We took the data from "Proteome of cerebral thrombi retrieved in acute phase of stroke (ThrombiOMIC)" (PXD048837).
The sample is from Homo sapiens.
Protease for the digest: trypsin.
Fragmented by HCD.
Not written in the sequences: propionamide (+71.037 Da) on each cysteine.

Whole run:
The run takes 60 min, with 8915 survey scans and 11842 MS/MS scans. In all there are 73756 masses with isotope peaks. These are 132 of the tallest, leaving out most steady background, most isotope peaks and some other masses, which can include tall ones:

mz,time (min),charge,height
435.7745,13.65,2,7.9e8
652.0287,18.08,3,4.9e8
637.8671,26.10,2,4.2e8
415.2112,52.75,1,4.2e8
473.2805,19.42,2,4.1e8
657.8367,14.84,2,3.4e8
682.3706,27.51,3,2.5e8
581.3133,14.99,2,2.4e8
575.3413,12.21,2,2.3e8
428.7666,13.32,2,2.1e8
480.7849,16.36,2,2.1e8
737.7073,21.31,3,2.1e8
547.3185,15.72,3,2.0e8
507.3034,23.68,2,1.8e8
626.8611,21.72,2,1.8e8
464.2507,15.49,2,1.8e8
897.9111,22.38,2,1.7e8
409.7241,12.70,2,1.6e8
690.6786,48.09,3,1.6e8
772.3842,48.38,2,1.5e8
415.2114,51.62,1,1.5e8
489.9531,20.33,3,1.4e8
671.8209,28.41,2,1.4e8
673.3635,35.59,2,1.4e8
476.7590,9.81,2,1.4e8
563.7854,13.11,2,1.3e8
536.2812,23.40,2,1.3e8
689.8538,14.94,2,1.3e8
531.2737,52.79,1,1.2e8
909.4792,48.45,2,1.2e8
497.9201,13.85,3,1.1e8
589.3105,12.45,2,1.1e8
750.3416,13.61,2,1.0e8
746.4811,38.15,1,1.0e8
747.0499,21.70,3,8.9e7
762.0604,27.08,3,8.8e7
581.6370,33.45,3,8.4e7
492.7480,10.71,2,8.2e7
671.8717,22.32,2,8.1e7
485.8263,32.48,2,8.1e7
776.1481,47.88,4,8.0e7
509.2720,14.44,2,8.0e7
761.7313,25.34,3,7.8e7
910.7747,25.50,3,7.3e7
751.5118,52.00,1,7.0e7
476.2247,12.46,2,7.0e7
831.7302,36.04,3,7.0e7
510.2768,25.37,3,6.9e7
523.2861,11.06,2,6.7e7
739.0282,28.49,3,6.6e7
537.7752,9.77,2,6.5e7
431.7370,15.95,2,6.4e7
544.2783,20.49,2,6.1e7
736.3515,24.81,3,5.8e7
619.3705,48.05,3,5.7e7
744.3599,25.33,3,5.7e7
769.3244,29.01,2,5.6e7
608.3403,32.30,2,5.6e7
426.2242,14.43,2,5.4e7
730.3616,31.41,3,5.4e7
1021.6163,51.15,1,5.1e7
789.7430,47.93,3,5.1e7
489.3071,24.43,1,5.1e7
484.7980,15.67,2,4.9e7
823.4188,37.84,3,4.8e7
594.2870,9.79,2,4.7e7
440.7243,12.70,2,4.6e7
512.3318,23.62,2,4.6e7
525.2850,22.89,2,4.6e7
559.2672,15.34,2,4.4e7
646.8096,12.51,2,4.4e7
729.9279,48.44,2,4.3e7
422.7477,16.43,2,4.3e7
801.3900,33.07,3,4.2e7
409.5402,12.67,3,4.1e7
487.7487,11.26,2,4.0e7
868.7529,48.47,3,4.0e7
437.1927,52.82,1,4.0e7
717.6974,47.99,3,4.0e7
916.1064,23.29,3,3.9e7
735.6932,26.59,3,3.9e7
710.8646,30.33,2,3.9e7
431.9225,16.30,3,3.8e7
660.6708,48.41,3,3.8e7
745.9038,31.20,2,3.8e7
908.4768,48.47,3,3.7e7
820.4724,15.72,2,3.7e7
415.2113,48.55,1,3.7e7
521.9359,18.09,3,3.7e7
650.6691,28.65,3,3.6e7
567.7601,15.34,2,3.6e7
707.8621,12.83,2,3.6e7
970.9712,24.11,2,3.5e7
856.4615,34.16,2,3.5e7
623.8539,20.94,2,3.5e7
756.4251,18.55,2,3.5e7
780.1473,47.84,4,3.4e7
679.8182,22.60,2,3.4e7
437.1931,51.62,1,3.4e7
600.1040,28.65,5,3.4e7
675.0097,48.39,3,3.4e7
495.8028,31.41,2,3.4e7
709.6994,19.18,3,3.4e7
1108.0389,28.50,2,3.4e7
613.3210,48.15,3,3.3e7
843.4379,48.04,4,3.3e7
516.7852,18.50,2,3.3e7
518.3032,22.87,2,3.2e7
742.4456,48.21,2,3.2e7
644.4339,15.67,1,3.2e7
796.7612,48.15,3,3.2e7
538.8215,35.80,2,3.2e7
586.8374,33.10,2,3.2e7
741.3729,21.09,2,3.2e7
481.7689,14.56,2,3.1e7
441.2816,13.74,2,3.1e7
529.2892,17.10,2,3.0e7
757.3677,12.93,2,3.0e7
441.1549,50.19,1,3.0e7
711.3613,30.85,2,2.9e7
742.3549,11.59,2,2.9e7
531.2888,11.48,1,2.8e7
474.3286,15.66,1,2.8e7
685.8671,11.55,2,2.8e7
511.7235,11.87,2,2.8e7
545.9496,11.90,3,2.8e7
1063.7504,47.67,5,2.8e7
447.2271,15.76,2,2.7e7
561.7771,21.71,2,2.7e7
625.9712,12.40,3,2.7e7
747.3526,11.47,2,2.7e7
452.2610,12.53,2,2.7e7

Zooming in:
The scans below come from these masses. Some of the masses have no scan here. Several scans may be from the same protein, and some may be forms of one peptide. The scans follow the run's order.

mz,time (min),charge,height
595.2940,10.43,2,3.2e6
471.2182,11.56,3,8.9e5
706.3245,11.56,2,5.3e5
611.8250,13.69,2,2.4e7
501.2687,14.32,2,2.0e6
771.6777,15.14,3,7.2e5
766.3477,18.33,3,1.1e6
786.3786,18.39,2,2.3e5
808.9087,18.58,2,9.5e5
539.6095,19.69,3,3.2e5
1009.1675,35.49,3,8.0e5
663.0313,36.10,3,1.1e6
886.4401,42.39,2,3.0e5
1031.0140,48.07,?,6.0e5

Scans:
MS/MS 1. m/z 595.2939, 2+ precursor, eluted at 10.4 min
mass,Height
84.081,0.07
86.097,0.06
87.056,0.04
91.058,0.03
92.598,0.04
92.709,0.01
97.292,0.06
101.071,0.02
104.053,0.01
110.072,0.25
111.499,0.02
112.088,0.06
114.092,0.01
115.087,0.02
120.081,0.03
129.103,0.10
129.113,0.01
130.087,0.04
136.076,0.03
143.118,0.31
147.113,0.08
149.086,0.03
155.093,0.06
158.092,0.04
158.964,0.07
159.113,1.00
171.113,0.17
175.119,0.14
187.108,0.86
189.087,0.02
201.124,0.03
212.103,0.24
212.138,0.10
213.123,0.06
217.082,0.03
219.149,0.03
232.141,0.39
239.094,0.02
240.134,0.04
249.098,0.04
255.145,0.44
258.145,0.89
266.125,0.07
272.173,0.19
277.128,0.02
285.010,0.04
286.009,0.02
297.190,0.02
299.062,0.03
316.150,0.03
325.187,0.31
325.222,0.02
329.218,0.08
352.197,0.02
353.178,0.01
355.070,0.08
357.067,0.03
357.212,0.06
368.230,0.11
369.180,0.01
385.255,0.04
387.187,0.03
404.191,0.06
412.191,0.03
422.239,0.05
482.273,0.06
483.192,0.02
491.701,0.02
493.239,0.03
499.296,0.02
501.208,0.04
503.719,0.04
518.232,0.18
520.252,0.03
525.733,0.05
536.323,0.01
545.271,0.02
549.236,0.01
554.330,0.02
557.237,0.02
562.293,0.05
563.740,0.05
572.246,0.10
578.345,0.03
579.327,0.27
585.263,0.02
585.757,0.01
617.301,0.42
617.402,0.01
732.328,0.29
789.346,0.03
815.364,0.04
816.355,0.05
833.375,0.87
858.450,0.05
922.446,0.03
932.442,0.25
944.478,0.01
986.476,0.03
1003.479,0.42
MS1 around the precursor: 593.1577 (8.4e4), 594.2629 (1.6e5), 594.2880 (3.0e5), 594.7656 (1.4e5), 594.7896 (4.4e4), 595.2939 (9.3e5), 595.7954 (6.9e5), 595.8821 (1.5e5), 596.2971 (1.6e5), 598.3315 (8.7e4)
Top candidate: SVAVTDVNGDGR
Est. probability: 99%
Protein: Integrin alpha-IIb (ITGA2B, P08514)
Fragment annotation: y(1) +R = 175.119; y(2) +G = 232.141; y(4) +GD = 404.191; y(5) +N = 518.232; y(6) +V = 617.301; y(7) +D = 732.328; y(8) +T = 833.375; y(9) +V = 932.442; y(10) +A = 1003.479; b(2) +SV = 187.108; b(3) +A = 258.145; b(4) +V = 357.212; y(1)-NH3 = 158.092; y(5)-NH3 = 501.208; y(8)-H2O = 815.364; y(8)-NH3 = 816.355; y(10)-H2O^2 = 493.239; b(3)-H2O = 240.134; a(2) = 159.113; a(4) = 329.218; internal-VA-CO = 143.118; internal-VA = 171.113; internal-TD-CO = 189.087; internal-VT = 201.124; internal-TD = 217.082; internal-VTD = 316.150; internal-AVTD = 387.187; Imm-N = 87.056; Imm-R-NH3 = 112.088; Imm-R = 129.113

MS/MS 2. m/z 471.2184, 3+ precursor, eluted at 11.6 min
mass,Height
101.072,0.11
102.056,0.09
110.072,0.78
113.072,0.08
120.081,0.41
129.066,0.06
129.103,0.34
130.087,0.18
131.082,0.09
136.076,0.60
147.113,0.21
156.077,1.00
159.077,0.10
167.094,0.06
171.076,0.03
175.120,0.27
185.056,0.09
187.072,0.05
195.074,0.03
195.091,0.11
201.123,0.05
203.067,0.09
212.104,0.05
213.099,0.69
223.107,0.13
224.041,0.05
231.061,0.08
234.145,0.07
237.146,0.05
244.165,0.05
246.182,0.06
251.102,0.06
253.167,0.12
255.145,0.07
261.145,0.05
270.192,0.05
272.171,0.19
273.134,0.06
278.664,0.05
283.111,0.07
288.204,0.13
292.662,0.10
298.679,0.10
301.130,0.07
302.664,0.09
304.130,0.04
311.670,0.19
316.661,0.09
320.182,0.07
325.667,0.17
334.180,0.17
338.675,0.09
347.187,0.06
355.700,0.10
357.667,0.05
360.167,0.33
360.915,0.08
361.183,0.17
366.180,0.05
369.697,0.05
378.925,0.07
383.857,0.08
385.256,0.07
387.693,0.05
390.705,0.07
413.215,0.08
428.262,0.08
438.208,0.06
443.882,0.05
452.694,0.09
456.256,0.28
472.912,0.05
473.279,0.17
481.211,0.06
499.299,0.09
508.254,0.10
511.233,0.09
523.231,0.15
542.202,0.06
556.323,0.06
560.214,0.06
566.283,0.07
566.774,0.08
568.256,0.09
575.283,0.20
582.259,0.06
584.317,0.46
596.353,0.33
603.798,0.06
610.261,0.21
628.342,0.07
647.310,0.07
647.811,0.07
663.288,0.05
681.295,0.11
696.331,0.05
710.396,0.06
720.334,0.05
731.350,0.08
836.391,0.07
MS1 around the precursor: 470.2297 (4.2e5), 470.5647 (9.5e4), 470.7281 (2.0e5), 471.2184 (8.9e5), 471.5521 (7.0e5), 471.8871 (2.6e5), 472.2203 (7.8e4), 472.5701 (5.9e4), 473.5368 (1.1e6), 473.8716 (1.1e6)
Top candidate: LRGEQM(ox)ASYFGH
Est. probability: 99%
Protein: Integrin alpha-IIb (ITGA2B, P08514)
Fragment annotation: y(1) +H = 156.077; y(2) +G = 213.099; y(3) +F = 360.167; y(4) +Y = 523.231; y(5) +S = 610.261; y(6) +A = 681.295; b(2) +LR = 270.192; b(4) +GE = 456.256; b(5) +Q = 584.317; b(5)^2 = 292.662; b(6) +M(ox) = 731.350; b(6)^2 = 366.180; y(6)-H2O = 663.288; b(2)-NH3 = 253.167; b(6)-NH3^2 = 357.667; a(4) = 428.262; a(5) = 556.323; internal-AS-CO = 131.082; internal-AS = 159.077; internal-GE = 187.072; internal-SY-CO = 223.107; internal-SY = 251.102; Imm-Q = 101.072; Imm-E = 102.056; Imm-H = 110.072; Imm-F = 120.081; Imm-Y = 136.076

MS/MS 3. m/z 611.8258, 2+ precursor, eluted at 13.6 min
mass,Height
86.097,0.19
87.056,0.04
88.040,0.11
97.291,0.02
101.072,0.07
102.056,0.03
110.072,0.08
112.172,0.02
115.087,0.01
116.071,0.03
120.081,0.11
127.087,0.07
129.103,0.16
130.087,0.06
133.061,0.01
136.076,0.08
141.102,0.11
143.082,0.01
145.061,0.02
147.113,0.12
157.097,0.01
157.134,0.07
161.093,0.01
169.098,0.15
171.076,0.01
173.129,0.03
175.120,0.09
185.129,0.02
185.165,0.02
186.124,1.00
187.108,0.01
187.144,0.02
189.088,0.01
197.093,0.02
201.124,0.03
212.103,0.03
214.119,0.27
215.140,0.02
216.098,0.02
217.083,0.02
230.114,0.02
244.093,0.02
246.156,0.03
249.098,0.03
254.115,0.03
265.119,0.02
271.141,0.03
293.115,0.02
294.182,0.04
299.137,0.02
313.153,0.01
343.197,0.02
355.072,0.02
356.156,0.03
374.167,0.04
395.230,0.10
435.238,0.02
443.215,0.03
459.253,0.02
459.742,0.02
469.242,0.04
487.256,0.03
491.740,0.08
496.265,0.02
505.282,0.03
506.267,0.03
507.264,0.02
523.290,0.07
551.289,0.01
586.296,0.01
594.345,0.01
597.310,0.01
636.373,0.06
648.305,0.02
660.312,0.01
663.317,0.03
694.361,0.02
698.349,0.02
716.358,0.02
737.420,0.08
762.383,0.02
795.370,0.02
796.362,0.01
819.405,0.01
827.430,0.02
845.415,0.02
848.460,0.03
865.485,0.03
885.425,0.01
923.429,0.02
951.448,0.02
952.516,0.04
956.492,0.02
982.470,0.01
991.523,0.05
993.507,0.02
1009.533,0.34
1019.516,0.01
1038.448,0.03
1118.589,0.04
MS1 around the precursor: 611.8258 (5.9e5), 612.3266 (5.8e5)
Top candidate: NVGSQTLQTFK
Est. probability: 99%
Protein: Integrin alpha-IIb (ITGA2B, P08514)
Fragment annotation: y(1) +K = 147.113; y(2) +F = 294.182; y(3) +T = 395.230; y(4) +Q = 523.290; y(5) +L = 636.373; y(6) +T = 737.420; y(7) +Q = 865.485; y(8) +S = 952.516; y(9) +G = 1009.533; b(2) +NV = 214.119; b(3) +G = 271.141; y(1)-H2O = 129.103; y(1)-NH3 = 130.087; y(4)-H2O = 505.282; y(4)-NH3 = 506.267; y(7)-NH3 = 848.460; y(9)-H2O = 991.523; y(9)-H2O^2 = 496.265; b(2)-NH3 = 197.093; b(3)-NH3 = 254.115; a(1) = 87.056; a(2) = 186.124; internal-GS = 145.061; internal-VG = 157.097; internal-TL-CO = 187.144; internal-QT-H2O = 212.103; internal-TL = 215.140; internal-SQ = 216.098; internal-QT = 230.114; internal-QTL = 343.197; internal-GSQT = 374.167; Imm-L/I = 86.097; Imm-Q = 101.072; Imm-F = 120.081

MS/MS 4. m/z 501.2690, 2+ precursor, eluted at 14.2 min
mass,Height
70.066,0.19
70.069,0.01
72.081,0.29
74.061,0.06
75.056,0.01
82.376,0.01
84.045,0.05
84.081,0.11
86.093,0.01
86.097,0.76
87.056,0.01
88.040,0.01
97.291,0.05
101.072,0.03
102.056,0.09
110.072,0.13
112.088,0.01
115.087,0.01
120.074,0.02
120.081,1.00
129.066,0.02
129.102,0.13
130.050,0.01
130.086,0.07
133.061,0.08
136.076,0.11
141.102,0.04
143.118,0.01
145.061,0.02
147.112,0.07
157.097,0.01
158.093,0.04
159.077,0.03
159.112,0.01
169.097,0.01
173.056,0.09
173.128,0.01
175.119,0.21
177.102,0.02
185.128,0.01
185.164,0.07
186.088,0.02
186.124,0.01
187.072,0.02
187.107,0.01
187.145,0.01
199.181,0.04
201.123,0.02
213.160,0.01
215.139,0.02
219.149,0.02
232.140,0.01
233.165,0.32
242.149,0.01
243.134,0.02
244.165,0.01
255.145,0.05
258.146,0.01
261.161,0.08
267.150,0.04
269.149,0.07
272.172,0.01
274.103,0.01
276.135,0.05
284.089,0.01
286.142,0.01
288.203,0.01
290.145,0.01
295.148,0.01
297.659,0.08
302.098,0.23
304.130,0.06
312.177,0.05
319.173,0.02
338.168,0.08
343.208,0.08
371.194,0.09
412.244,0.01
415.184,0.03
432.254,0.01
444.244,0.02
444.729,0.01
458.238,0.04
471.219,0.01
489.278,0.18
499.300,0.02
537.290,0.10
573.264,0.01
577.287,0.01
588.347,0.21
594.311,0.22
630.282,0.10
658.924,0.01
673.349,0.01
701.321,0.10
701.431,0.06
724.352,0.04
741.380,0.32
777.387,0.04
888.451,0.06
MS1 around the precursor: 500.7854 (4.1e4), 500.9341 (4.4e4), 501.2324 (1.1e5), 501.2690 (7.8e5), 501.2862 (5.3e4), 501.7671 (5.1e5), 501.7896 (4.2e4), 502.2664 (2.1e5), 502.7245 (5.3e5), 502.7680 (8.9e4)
Top candidate: LFFGPQHR
Est. probability: 99%
Protein: Fermitin family homolog 3 (FERMT3, Q86UX7)
Fragment annotation: y(1) +R = 175.119; y(2) +H = 312.177; y(4) +PQ = 537.290; y(4)^2 = 269.149; y(5) +G = 594.311; y(5)^2 = 297.659; y(6) +F = 741.380; y(6)^2 = 371.194; y(7) +F = 888.451; y(7)^2 = 444.729; b(2) +LF = 261.161; y(1)-NH3 = 158.093; y(2)-NH3 = 295.148; y(5)-NH3 = 577.287; y(6)-NH3 = 724.352; a(2) = 233.165; Imm-P = 70.066; Imm-Q-NH3 = 84.045; Imm-L/I = 86.097; Imm-Q = 101.072; Imm-H = 110.072; Imm-R-NH3 = 112.088; Imm-F = 120.081

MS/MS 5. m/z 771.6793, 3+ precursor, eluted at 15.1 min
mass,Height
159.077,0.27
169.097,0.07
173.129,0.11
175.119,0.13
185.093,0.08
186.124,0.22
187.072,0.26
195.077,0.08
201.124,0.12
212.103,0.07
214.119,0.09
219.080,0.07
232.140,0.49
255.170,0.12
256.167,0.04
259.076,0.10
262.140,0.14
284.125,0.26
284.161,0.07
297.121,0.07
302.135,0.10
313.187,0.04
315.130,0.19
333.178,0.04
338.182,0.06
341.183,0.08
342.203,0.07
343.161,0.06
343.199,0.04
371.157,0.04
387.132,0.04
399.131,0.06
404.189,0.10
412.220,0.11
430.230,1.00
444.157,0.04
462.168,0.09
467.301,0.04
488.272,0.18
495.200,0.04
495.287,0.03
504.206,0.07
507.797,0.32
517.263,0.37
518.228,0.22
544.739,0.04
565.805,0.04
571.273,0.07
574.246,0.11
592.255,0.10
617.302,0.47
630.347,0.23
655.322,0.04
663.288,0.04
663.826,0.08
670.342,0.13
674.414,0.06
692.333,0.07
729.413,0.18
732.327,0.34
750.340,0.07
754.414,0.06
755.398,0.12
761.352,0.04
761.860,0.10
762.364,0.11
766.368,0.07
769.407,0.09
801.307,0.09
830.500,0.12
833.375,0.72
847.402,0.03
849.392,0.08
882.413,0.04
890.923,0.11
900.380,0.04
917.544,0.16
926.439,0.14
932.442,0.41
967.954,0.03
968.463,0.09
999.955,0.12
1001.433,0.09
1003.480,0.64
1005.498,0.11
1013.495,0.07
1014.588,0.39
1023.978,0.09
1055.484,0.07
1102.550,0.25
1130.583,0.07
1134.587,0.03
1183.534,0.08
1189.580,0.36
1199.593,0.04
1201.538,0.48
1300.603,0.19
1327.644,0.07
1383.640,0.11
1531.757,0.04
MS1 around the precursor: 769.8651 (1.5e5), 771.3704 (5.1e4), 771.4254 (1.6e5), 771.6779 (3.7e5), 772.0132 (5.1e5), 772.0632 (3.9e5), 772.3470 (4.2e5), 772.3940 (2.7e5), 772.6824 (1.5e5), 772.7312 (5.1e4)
Relative to scan 1, this peptide measures about 1123.44 Da heavier. The peaks in common include that scan's y(2), y(4), y(5), y(6), y(7), y(8), y(9) and y(10).
Top candidate: GEQM(ox)ASYFGHSVAVTDVNGDGR
Est. probability: 99%
Protein: Integrin alpha-IIb (ITGA2B, P08514)
Fragment annotation: y(1) +R = 175.119; y(2) +G = 232.140; y(4) +GD = 404.189; y(5) +N = 518.228; y(6) +V = 617.302; y(7) +D = 732.327; y(8) +T = 833.375; y(9) +V = 932.442; y(10) +A = 1003.480; y(11) +V = 1102.550; y(12) +S = 1189.580; y(13)^2 +H = 663.826; y(14)^2 +G = 692.333; y(16)^2 +YF = 847.402; y(17)^2 +S = 890.923; y(18)^2 +A = 926.439; y(19)^2 +M(ox) = 999.955; b(2) +GE = 187.072; b(3) +Q = 315.130; b(4) +M(ox) = 462.168; y(17)-NH3^2 = 882.413; y(19)-CH4SO^2 = 967.954; b(3)-H2O = 297.121; b(4)-H2O = 444.157; a(2) = 159.077; internal-VT-CO = 173.129; internal-VN-CO = 186.124; internal-VT = 201.124; internal-VN = 214.119; internal-M(ox)A = 219.080

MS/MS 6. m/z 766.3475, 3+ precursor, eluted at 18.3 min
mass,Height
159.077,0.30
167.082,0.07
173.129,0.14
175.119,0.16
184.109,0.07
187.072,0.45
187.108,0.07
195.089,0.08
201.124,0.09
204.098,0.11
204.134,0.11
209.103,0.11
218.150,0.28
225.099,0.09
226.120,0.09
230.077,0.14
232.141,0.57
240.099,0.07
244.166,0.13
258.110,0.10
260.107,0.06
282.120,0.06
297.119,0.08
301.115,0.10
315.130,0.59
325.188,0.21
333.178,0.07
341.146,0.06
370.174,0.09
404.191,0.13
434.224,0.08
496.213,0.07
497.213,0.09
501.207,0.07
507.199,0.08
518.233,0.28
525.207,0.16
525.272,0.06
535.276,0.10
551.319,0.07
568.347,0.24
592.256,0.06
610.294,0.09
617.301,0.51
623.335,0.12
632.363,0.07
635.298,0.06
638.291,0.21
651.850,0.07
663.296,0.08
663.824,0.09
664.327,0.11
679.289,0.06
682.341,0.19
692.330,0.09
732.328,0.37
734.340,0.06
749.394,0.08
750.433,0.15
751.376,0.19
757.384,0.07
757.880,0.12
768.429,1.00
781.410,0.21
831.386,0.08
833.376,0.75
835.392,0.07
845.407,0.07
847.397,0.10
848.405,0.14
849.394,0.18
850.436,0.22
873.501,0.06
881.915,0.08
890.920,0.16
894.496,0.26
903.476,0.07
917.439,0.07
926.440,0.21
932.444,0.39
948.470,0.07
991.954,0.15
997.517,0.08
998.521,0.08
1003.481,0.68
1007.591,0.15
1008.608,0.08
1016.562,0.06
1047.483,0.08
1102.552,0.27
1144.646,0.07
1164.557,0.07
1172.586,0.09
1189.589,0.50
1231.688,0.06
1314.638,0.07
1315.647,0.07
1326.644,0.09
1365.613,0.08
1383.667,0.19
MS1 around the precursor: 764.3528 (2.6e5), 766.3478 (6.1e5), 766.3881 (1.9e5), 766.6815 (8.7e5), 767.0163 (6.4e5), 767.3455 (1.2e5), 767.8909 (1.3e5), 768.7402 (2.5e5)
Compared with scan 5, the neutral mass is about 16.00 Da lighter. The peaks in common include that scan's y(10), y(11), y(12), y(13)^2, y(14)^2, y(16)^2, y(17)^2 and y(18)^2. Moved by the same mass, divided by the ion's charge: that scan's y(19)^2 to 991.954.
Top candidate: GEQMASYFGHSVAVTDVNGDGR
Est. probability: 99%
Protein: Integrin alpha-IIb (ITGA2B, P08514)
Fragment annotation: y(1) +R = 175.119; y(2) +G = 232.141; y(4) +GD = 404.191; y(5) +N = 518.233; y(6) +V = 617.301; y(7) +D = 732.328; y(8) +T = 833.376; y(9) +V = 932.444; y(10) +A = 1003.481; y(11) +V = 1102.552; y(12) +S = 1189.589; y(13) +H = 1326.644; y(13)^2 = 663.824; y(14) +G = 1383.667; y(14)^2 = 692.330; y(16)^2 +YF = 847.397; y(17)^2 +S = 890.920; y(18)^2 +A = 926.440; y(19)^2 +M = 991.954; b(2) +GE = 187.072; b(3) +Q = 315.130; y(5)-NH3 = 501.207; y(17)-H2O^2 = 881.915; y(18)-H2O^2 = 917.439; b(3)-H2O = 297.119; a(2) = 159.077; internal-VT-CO = 173.129; internal-SV = 187.108; internal-GH = 195.089; internal-VT = 201.124; internal-HS = 225.099; internal-EQ-H2O = 240.099; internal-EQ = 258.110; internal-QM = 260.107; internal-GHS = 282.120; y(13)^2 isotope = 664.327
Probable second peptide in the scan: NDASHLLVFTTDAK (2+), giving y(2) = 218.150; b(2) = 230.077; b(3) = 301.115; y(3) = 333.178; y(4) = 434.224; b(5) = 525.207; y(5) = 535.276; b(6) = 638.291; y(6) = 682.341; b(7) = 751.376; y(7) = 781.410; y(8) = 894.496; b(9) = 997.517; b(12) = 1314.638

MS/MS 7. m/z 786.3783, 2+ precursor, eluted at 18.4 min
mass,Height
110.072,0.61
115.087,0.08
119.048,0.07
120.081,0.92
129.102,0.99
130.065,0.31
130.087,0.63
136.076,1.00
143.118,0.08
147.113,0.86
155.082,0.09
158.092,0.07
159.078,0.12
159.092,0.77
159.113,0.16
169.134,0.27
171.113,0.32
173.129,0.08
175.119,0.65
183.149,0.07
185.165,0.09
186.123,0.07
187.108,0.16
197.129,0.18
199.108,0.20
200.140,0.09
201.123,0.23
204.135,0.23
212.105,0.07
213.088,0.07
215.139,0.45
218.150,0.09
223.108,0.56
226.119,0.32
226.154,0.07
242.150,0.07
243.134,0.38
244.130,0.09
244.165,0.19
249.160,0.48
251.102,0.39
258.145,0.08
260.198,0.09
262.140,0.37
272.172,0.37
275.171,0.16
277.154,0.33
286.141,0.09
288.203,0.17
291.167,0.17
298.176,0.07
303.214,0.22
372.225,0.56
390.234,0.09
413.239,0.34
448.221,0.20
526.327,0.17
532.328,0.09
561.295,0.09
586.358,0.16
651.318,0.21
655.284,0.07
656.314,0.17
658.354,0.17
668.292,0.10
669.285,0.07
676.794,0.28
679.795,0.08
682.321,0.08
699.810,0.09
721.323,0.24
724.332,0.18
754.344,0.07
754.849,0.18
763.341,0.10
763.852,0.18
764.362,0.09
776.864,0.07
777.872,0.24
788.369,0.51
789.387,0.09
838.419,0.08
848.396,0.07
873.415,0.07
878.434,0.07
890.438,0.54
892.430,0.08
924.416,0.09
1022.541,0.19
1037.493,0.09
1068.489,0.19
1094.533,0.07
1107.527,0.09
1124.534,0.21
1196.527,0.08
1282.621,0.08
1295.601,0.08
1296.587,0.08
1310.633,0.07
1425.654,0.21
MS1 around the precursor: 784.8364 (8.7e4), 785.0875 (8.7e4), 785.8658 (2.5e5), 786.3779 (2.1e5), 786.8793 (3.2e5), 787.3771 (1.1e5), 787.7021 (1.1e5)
Top candidate: RIYVENDFSWDK
Est. probability: 99%
Protein: Integrin alpha-IIb (ITGA2B, P08514)
Fragment annotation: y(1) +K = 147.113; y(2) +D = 262.140; y(3) +W = 448.221; y(5) +FS = 682.321; b(4) = 532.328; b(7) +END = 890.438; b(8) +F = 1037.493; b(9) +S = 1124.534; b(10) +W = 1310.633; b(11) +D = 1425.654; y(1)-H2O = 129.102; y(1)-NH3 = 130.087; y(2)-H2O = 244.130; y(11)-NH3^2 = 699.810; b(7)-NH3 = 873.415; b(9)-NH3 = 1107.527; a(10) = 1282.621; parent-NH3^2 = 777.872; Imm-F = 120.081; Imm-Y = 136.076; Imm-W = 159.092

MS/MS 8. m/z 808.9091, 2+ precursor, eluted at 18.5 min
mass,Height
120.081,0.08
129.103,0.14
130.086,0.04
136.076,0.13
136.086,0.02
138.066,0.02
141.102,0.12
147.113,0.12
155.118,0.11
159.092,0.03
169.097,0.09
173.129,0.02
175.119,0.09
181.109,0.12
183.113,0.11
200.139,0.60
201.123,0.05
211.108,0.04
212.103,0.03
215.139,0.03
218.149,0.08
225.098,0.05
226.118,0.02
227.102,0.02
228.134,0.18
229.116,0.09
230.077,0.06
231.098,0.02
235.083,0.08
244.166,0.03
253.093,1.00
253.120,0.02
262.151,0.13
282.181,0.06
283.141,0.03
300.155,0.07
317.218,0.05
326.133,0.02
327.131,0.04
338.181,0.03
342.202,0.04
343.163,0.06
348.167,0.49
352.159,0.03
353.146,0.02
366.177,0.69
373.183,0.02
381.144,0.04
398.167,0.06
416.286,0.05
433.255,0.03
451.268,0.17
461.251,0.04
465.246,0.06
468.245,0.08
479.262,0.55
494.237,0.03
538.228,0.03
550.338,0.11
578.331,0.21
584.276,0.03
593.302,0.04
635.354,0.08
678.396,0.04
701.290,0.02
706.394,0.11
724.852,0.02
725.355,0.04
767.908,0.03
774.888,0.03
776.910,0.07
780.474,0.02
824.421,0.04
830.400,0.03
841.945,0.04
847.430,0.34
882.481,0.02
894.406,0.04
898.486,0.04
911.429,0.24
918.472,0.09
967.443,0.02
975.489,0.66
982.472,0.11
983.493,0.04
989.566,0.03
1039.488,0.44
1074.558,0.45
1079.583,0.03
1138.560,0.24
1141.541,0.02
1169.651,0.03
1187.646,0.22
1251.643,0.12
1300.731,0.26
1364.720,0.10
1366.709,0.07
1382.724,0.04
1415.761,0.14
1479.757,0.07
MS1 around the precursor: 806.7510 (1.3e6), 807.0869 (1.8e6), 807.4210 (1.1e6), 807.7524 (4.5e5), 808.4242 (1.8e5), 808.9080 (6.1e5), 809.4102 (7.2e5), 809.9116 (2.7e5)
Top candidate: HDLLVGAPLYM(ox)ESR
Est. probability: 99%
Protein: Integrin alpha-IIb (ITGA2B, P08514)
Fragment annotation: y(1) +R = 175.119; y(2) +S = 262.151; y(4) +M(ox)E = 538.228; y(5) +Y = 701.290; y(7) +PL = 911.429; y(8) +A = 982.472; y(9) +G = 1039.488; y(10) +V = 1138.560; y(11) +L = 1251.643; y(12) +L = 1364.720; y(13) +D = 1479.757; b(2) +HD = 253.093; b(3) +L = 366.177; b(4) +L = 479.262; b(5) +V = 578.331; b(6) +G = 635.354; b(7) +A = 706.394; b(10) +PLY = 1079.583; y(3)-H2O = 373.183; y(7)-CH4SO = 847.430; y(7)-NH3 = 894.406; y(8)-CH4SO = 918.472; y(9)-CH4SO = 975.489; y(10)-CH4SO = 1074.558; y(11)-CH4SO = 1187.646; y(12)-CH4SO = 1300.731; y(13)-CH4SO = 1415.761; b(2)-H2O = 235.083; b(3)-H2O = 348.167; b(4)-H2O = 461.251; a(2) = 225.098; a(3) = 338.181; a(4) = 451.268; a(5) = 550.338; a(7) = 678.396; parent-CH4SO^2 = 776.910; internal-AP-CO = 141.102; internal-AP = 169.097; internal-DL-CO = 201.123; internal-GAP = 226.118; internal-VGA = 228.134; internal-DL = 229.116; internal-APL = 282.181; internal-DLL = 342.202; Imm-Y = 136.076

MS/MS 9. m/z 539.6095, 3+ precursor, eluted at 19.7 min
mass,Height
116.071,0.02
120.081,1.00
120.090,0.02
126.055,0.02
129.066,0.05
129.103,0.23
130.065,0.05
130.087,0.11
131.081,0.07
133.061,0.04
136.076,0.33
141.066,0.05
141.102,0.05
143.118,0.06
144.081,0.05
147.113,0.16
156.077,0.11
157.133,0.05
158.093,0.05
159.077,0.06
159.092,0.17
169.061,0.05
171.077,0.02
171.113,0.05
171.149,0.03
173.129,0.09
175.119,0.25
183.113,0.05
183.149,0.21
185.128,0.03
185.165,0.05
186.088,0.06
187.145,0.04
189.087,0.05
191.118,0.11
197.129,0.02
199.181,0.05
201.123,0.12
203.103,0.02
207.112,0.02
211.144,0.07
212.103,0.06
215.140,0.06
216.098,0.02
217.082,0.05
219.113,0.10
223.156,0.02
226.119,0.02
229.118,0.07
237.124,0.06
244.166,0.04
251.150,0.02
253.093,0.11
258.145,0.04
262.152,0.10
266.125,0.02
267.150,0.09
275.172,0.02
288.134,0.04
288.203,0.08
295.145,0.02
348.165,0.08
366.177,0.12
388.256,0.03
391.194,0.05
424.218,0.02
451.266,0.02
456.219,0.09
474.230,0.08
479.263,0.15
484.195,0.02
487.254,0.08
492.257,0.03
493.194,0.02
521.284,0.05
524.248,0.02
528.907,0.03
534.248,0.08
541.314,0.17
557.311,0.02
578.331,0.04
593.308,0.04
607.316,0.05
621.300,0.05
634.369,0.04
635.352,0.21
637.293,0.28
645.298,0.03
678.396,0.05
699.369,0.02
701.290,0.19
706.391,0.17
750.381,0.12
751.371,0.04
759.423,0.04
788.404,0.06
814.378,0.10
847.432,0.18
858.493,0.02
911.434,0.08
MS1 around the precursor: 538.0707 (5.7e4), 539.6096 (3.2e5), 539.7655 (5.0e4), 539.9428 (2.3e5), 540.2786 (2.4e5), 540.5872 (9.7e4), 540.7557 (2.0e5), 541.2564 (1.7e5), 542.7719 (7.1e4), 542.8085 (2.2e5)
Same neutral mass as scan 8, in a different charge state. Shared peaks include that scan's b(4), b(5), b(6), b(7), y(1), y(2), y(5) and y(7).
Top candidate: HDLLVGAPLYM(ox)ESR
Est. probability: 99%
Protein: Integrin alpha-IIb (ITGA2B, P08514)
Fragment annotation: y(1) +R = 175.119; y(2) +S = 262.152; y(3) +E = 391.194; y(5) +YM(ox) = 701.290; y(6) +L = 814.378; y(7) +P = 911.434; y(7)^2 = 456.219; b(2) +HD = 253.093; b(3) +L = 366.177; b(4) +L = 479.263; b(5) +V = 578.331; b(6) +G = 635.352; b(7) +A = 706.391; y(1)-NH3 = 158.093; y(4)-CH4SO = 474.230; y(5)-CH4SO = 637.293; y(6)-CH4SO = 750.381; y(7)-CH4SO = 847.432; y(7)-CH4SO^2 = 424.218; b(3)-H2O = 348.165; a(4) = 451.266; a(7) = 678.396; internal-GAP = 226.119; Imm-Y = 136.076

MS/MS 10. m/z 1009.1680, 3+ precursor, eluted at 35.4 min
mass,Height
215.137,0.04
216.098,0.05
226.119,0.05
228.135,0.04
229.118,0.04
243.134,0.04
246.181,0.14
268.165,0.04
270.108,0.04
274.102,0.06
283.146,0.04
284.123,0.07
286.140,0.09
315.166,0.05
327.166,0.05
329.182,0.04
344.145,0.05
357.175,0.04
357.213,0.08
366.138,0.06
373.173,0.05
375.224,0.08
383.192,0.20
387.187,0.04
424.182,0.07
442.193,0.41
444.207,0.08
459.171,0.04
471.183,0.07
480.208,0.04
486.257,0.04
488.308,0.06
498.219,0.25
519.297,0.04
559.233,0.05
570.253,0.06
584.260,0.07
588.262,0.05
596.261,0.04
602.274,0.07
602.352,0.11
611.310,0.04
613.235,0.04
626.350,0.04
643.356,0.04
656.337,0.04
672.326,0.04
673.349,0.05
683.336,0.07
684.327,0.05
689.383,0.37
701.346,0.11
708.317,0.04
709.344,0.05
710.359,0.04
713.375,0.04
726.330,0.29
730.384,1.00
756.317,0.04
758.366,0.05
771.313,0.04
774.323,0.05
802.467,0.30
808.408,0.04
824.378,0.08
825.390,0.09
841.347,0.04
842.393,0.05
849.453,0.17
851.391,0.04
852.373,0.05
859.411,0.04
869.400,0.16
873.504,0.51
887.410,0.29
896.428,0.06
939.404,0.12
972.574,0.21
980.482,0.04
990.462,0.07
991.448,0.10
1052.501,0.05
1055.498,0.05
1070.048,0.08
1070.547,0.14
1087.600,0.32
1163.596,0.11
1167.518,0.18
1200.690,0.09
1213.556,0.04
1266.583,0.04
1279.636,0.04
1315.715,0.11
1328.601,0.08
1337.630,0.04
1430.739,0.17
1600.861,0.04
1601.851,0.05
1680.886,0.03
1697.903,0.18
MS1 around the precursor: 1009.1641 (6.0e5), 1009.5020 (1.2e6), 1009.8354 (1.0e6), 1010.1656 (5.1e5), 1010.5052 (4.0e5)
Top candidate: LSQSGEVGEPAGTDPGLDDLDVALSNLEVK
Est. probability: 99%
Protein: Fermitin family homolog 3 (FERMT3, Q86UX7)
Fragment annotation: y(2) +VK = 246.181; y(3) +E = 375.224; y(4) +L = 488.308; y(5) +N = 602.352; y(6) +S = 689.383; y(7) +L = 802.467; y(8) +A = 873.504; y(9) +V = 972.574; y(10) +D = 1087.600; y(11) +L = 1200.690; y(12) +D = 1315.715; y(13) +D = 1430.739; y(15) +GL = 1600.861; y(16) +P = 1697.903; y(16)^2 = 849.453; y(21)^2 = 1070.048; b(3) +LSQ = 329.182; b(6) +SGE = 602.274; b(7) +V = 701.346; b(8) +G = 758.366; b(9) +E = 887.410; b(11) +PA = 1055.498; b(14) +GTD = 1328.601; y(3)-H2O = 357.213; y(16)-NH3 = 1680.886; b(6)-H2O = 584.260; b(7)-H2O = 683.336; b(7)-NH3 = 684.327; b(9)-H2O = 869.400; a(7) = 673.349; a(9) = 859.411; internal-LE-CO = 215.137; internal-SQ = 216.098; internal-PAG = 226.119; internal-NL = 228.135; internal-EV = 229.118; internal-LE = 243.134; internal-PGL = 268.165; internal-DPG = 270.108; internal-SGE = 274.102; internal-GEP = 284.123; internal-GEV = 286.140; internal-LSN = 315.166; internal-PAGT = 327.166; internal-LDD = 344.145; internal-NLE = 357.175; internal-SGEV = 373.173; internal-VGEP = 383.192; internal-PAGTD = 442.193; internal-SNLE = 444.207; internal-DDLD = 459.171; internal-PGLDD = 498.219; y(21)^2 isotope = 1070.547; y(15) isotope = 1601.851

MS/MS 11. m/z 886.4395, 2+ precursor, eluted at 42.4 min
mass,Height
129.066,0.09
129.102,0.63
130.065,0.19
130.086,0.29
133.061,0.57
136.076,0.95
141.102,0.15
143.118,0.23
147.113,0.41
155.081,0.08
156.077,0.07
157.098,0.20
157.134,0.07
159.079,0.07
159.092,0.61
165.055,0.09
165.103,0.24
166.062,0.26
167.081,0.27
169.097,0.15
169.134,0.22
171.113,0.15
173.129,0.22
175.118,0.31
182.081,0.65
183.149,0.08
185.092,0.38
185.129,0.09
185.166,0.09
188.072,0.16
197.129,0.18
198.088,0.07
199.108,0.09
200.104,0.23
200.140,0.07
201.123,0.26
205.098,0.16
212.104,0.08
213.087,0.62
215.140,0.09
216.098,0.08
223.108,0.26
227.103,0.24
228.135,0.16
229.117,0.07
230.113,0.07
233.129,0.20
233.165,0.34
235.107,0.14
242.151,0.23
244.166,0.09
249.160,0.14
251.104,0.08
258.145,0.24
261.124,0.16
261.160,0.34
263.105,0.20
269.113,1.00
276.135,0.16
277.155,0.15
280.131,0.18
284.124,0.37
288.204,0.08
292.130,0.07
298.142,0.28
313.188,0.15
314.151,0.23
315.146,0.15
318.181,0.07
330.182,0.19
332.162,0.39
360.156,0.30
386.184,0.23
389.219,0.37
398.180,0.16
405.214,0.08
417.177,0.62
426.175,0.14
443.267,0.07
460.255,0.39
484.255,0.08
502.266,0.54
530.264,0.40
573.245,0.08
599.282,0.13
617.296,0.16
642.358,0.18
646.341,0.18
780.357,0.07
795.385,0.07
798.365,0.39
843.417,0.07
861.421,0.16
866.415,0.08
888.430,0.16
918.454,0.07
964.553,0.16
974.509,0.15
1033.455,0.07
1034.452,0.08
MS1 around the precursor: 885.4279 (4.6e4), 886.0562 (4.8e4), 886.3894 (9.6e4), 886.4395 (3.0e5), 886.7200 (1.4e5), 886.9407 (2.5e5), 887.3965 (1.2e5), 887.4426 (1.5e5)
Top candidate: FIQAWQSLPDFGISY
Est. probability: 99%
Protein: Fermitin family homolog 3 (FERMT3, Q86UX7)
Fragment annotation: y(1) +Y = 182.081; y(2) +S = 269.113; y(7) = 798.365; b(2) +FI = 261.160; b(3) +Q = 389.219; b(4) +A = 460.255; b(5) +W = 646.341; b(7) +QS = 861.421; b(8) +L = 974.509; y(2)-H2O = 251.104; y(7)-H2O = 780.357; b(7)-H2O = 843.417; a(2) = 233.165; internal-GIS = 258.145; internal-IQA = 313.188; internal-FGI = 318.181; internal-PDF = 360.156; internal-QAW = 386.184; internal-FGIS = 405.214; internal-PDFG = 417.177; internal-PDFGI = 530.264; internal-PDFGIS = 617.296; Imm-Y = 136.076; Imm-W = 159.092

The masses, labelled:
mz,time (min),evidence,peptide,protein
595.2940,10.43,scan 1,SVAVTDVNGDGR,ITGA2B
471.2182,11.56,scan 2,LRGEQM(ox)ASYFGH,ITGA2B
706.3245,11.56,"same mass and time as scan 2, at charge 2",LRGEQM(ox)ASYFGH,ITGA2B
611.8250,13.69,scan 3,NVGSQTLQTFK,ITGA2B
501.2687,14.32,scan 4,LFFGPQHR,FERMT3
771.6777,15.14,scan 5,GEQM(ox)ASYFGHSVAVTDVNGDGR,ITGA2B
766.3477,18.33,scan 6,GEQMASYFGHSVAVTDVNGDGR,ITGA2B
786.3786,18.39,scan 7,RIYVENDFSWDK,ITGA2B
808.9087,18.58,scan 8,HDLLVGAPLYM(ox)ESR,ITGA2B
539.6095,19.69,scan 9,HDLLVGAPLYM(ox)ESR,ITGA2B
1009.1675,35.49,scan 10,LSQSGEVGEPAGTDPGLDDLDVALSNLEVK,FERMT3
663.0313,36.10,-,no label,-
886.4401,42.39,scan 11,FIQAWQSLPDFGISY,FERMT3
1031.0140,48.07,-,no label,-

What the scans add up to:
- Scans 1, 2, 3, 5, 6, 7, 8 and 9: 6 peptides of Integrin alpha-IIb (ITGA2B, P08514). These scans cover residues 109-119, 184-195 and 311-348 of its 1039 residues.
- Scans 4, 10 and 11: 3 peptides of Fermitin family homolog 3 (FERMT3, Q86UX7). These scans cover residues 91-98, 304-333 and 543-557 of its 667 residues.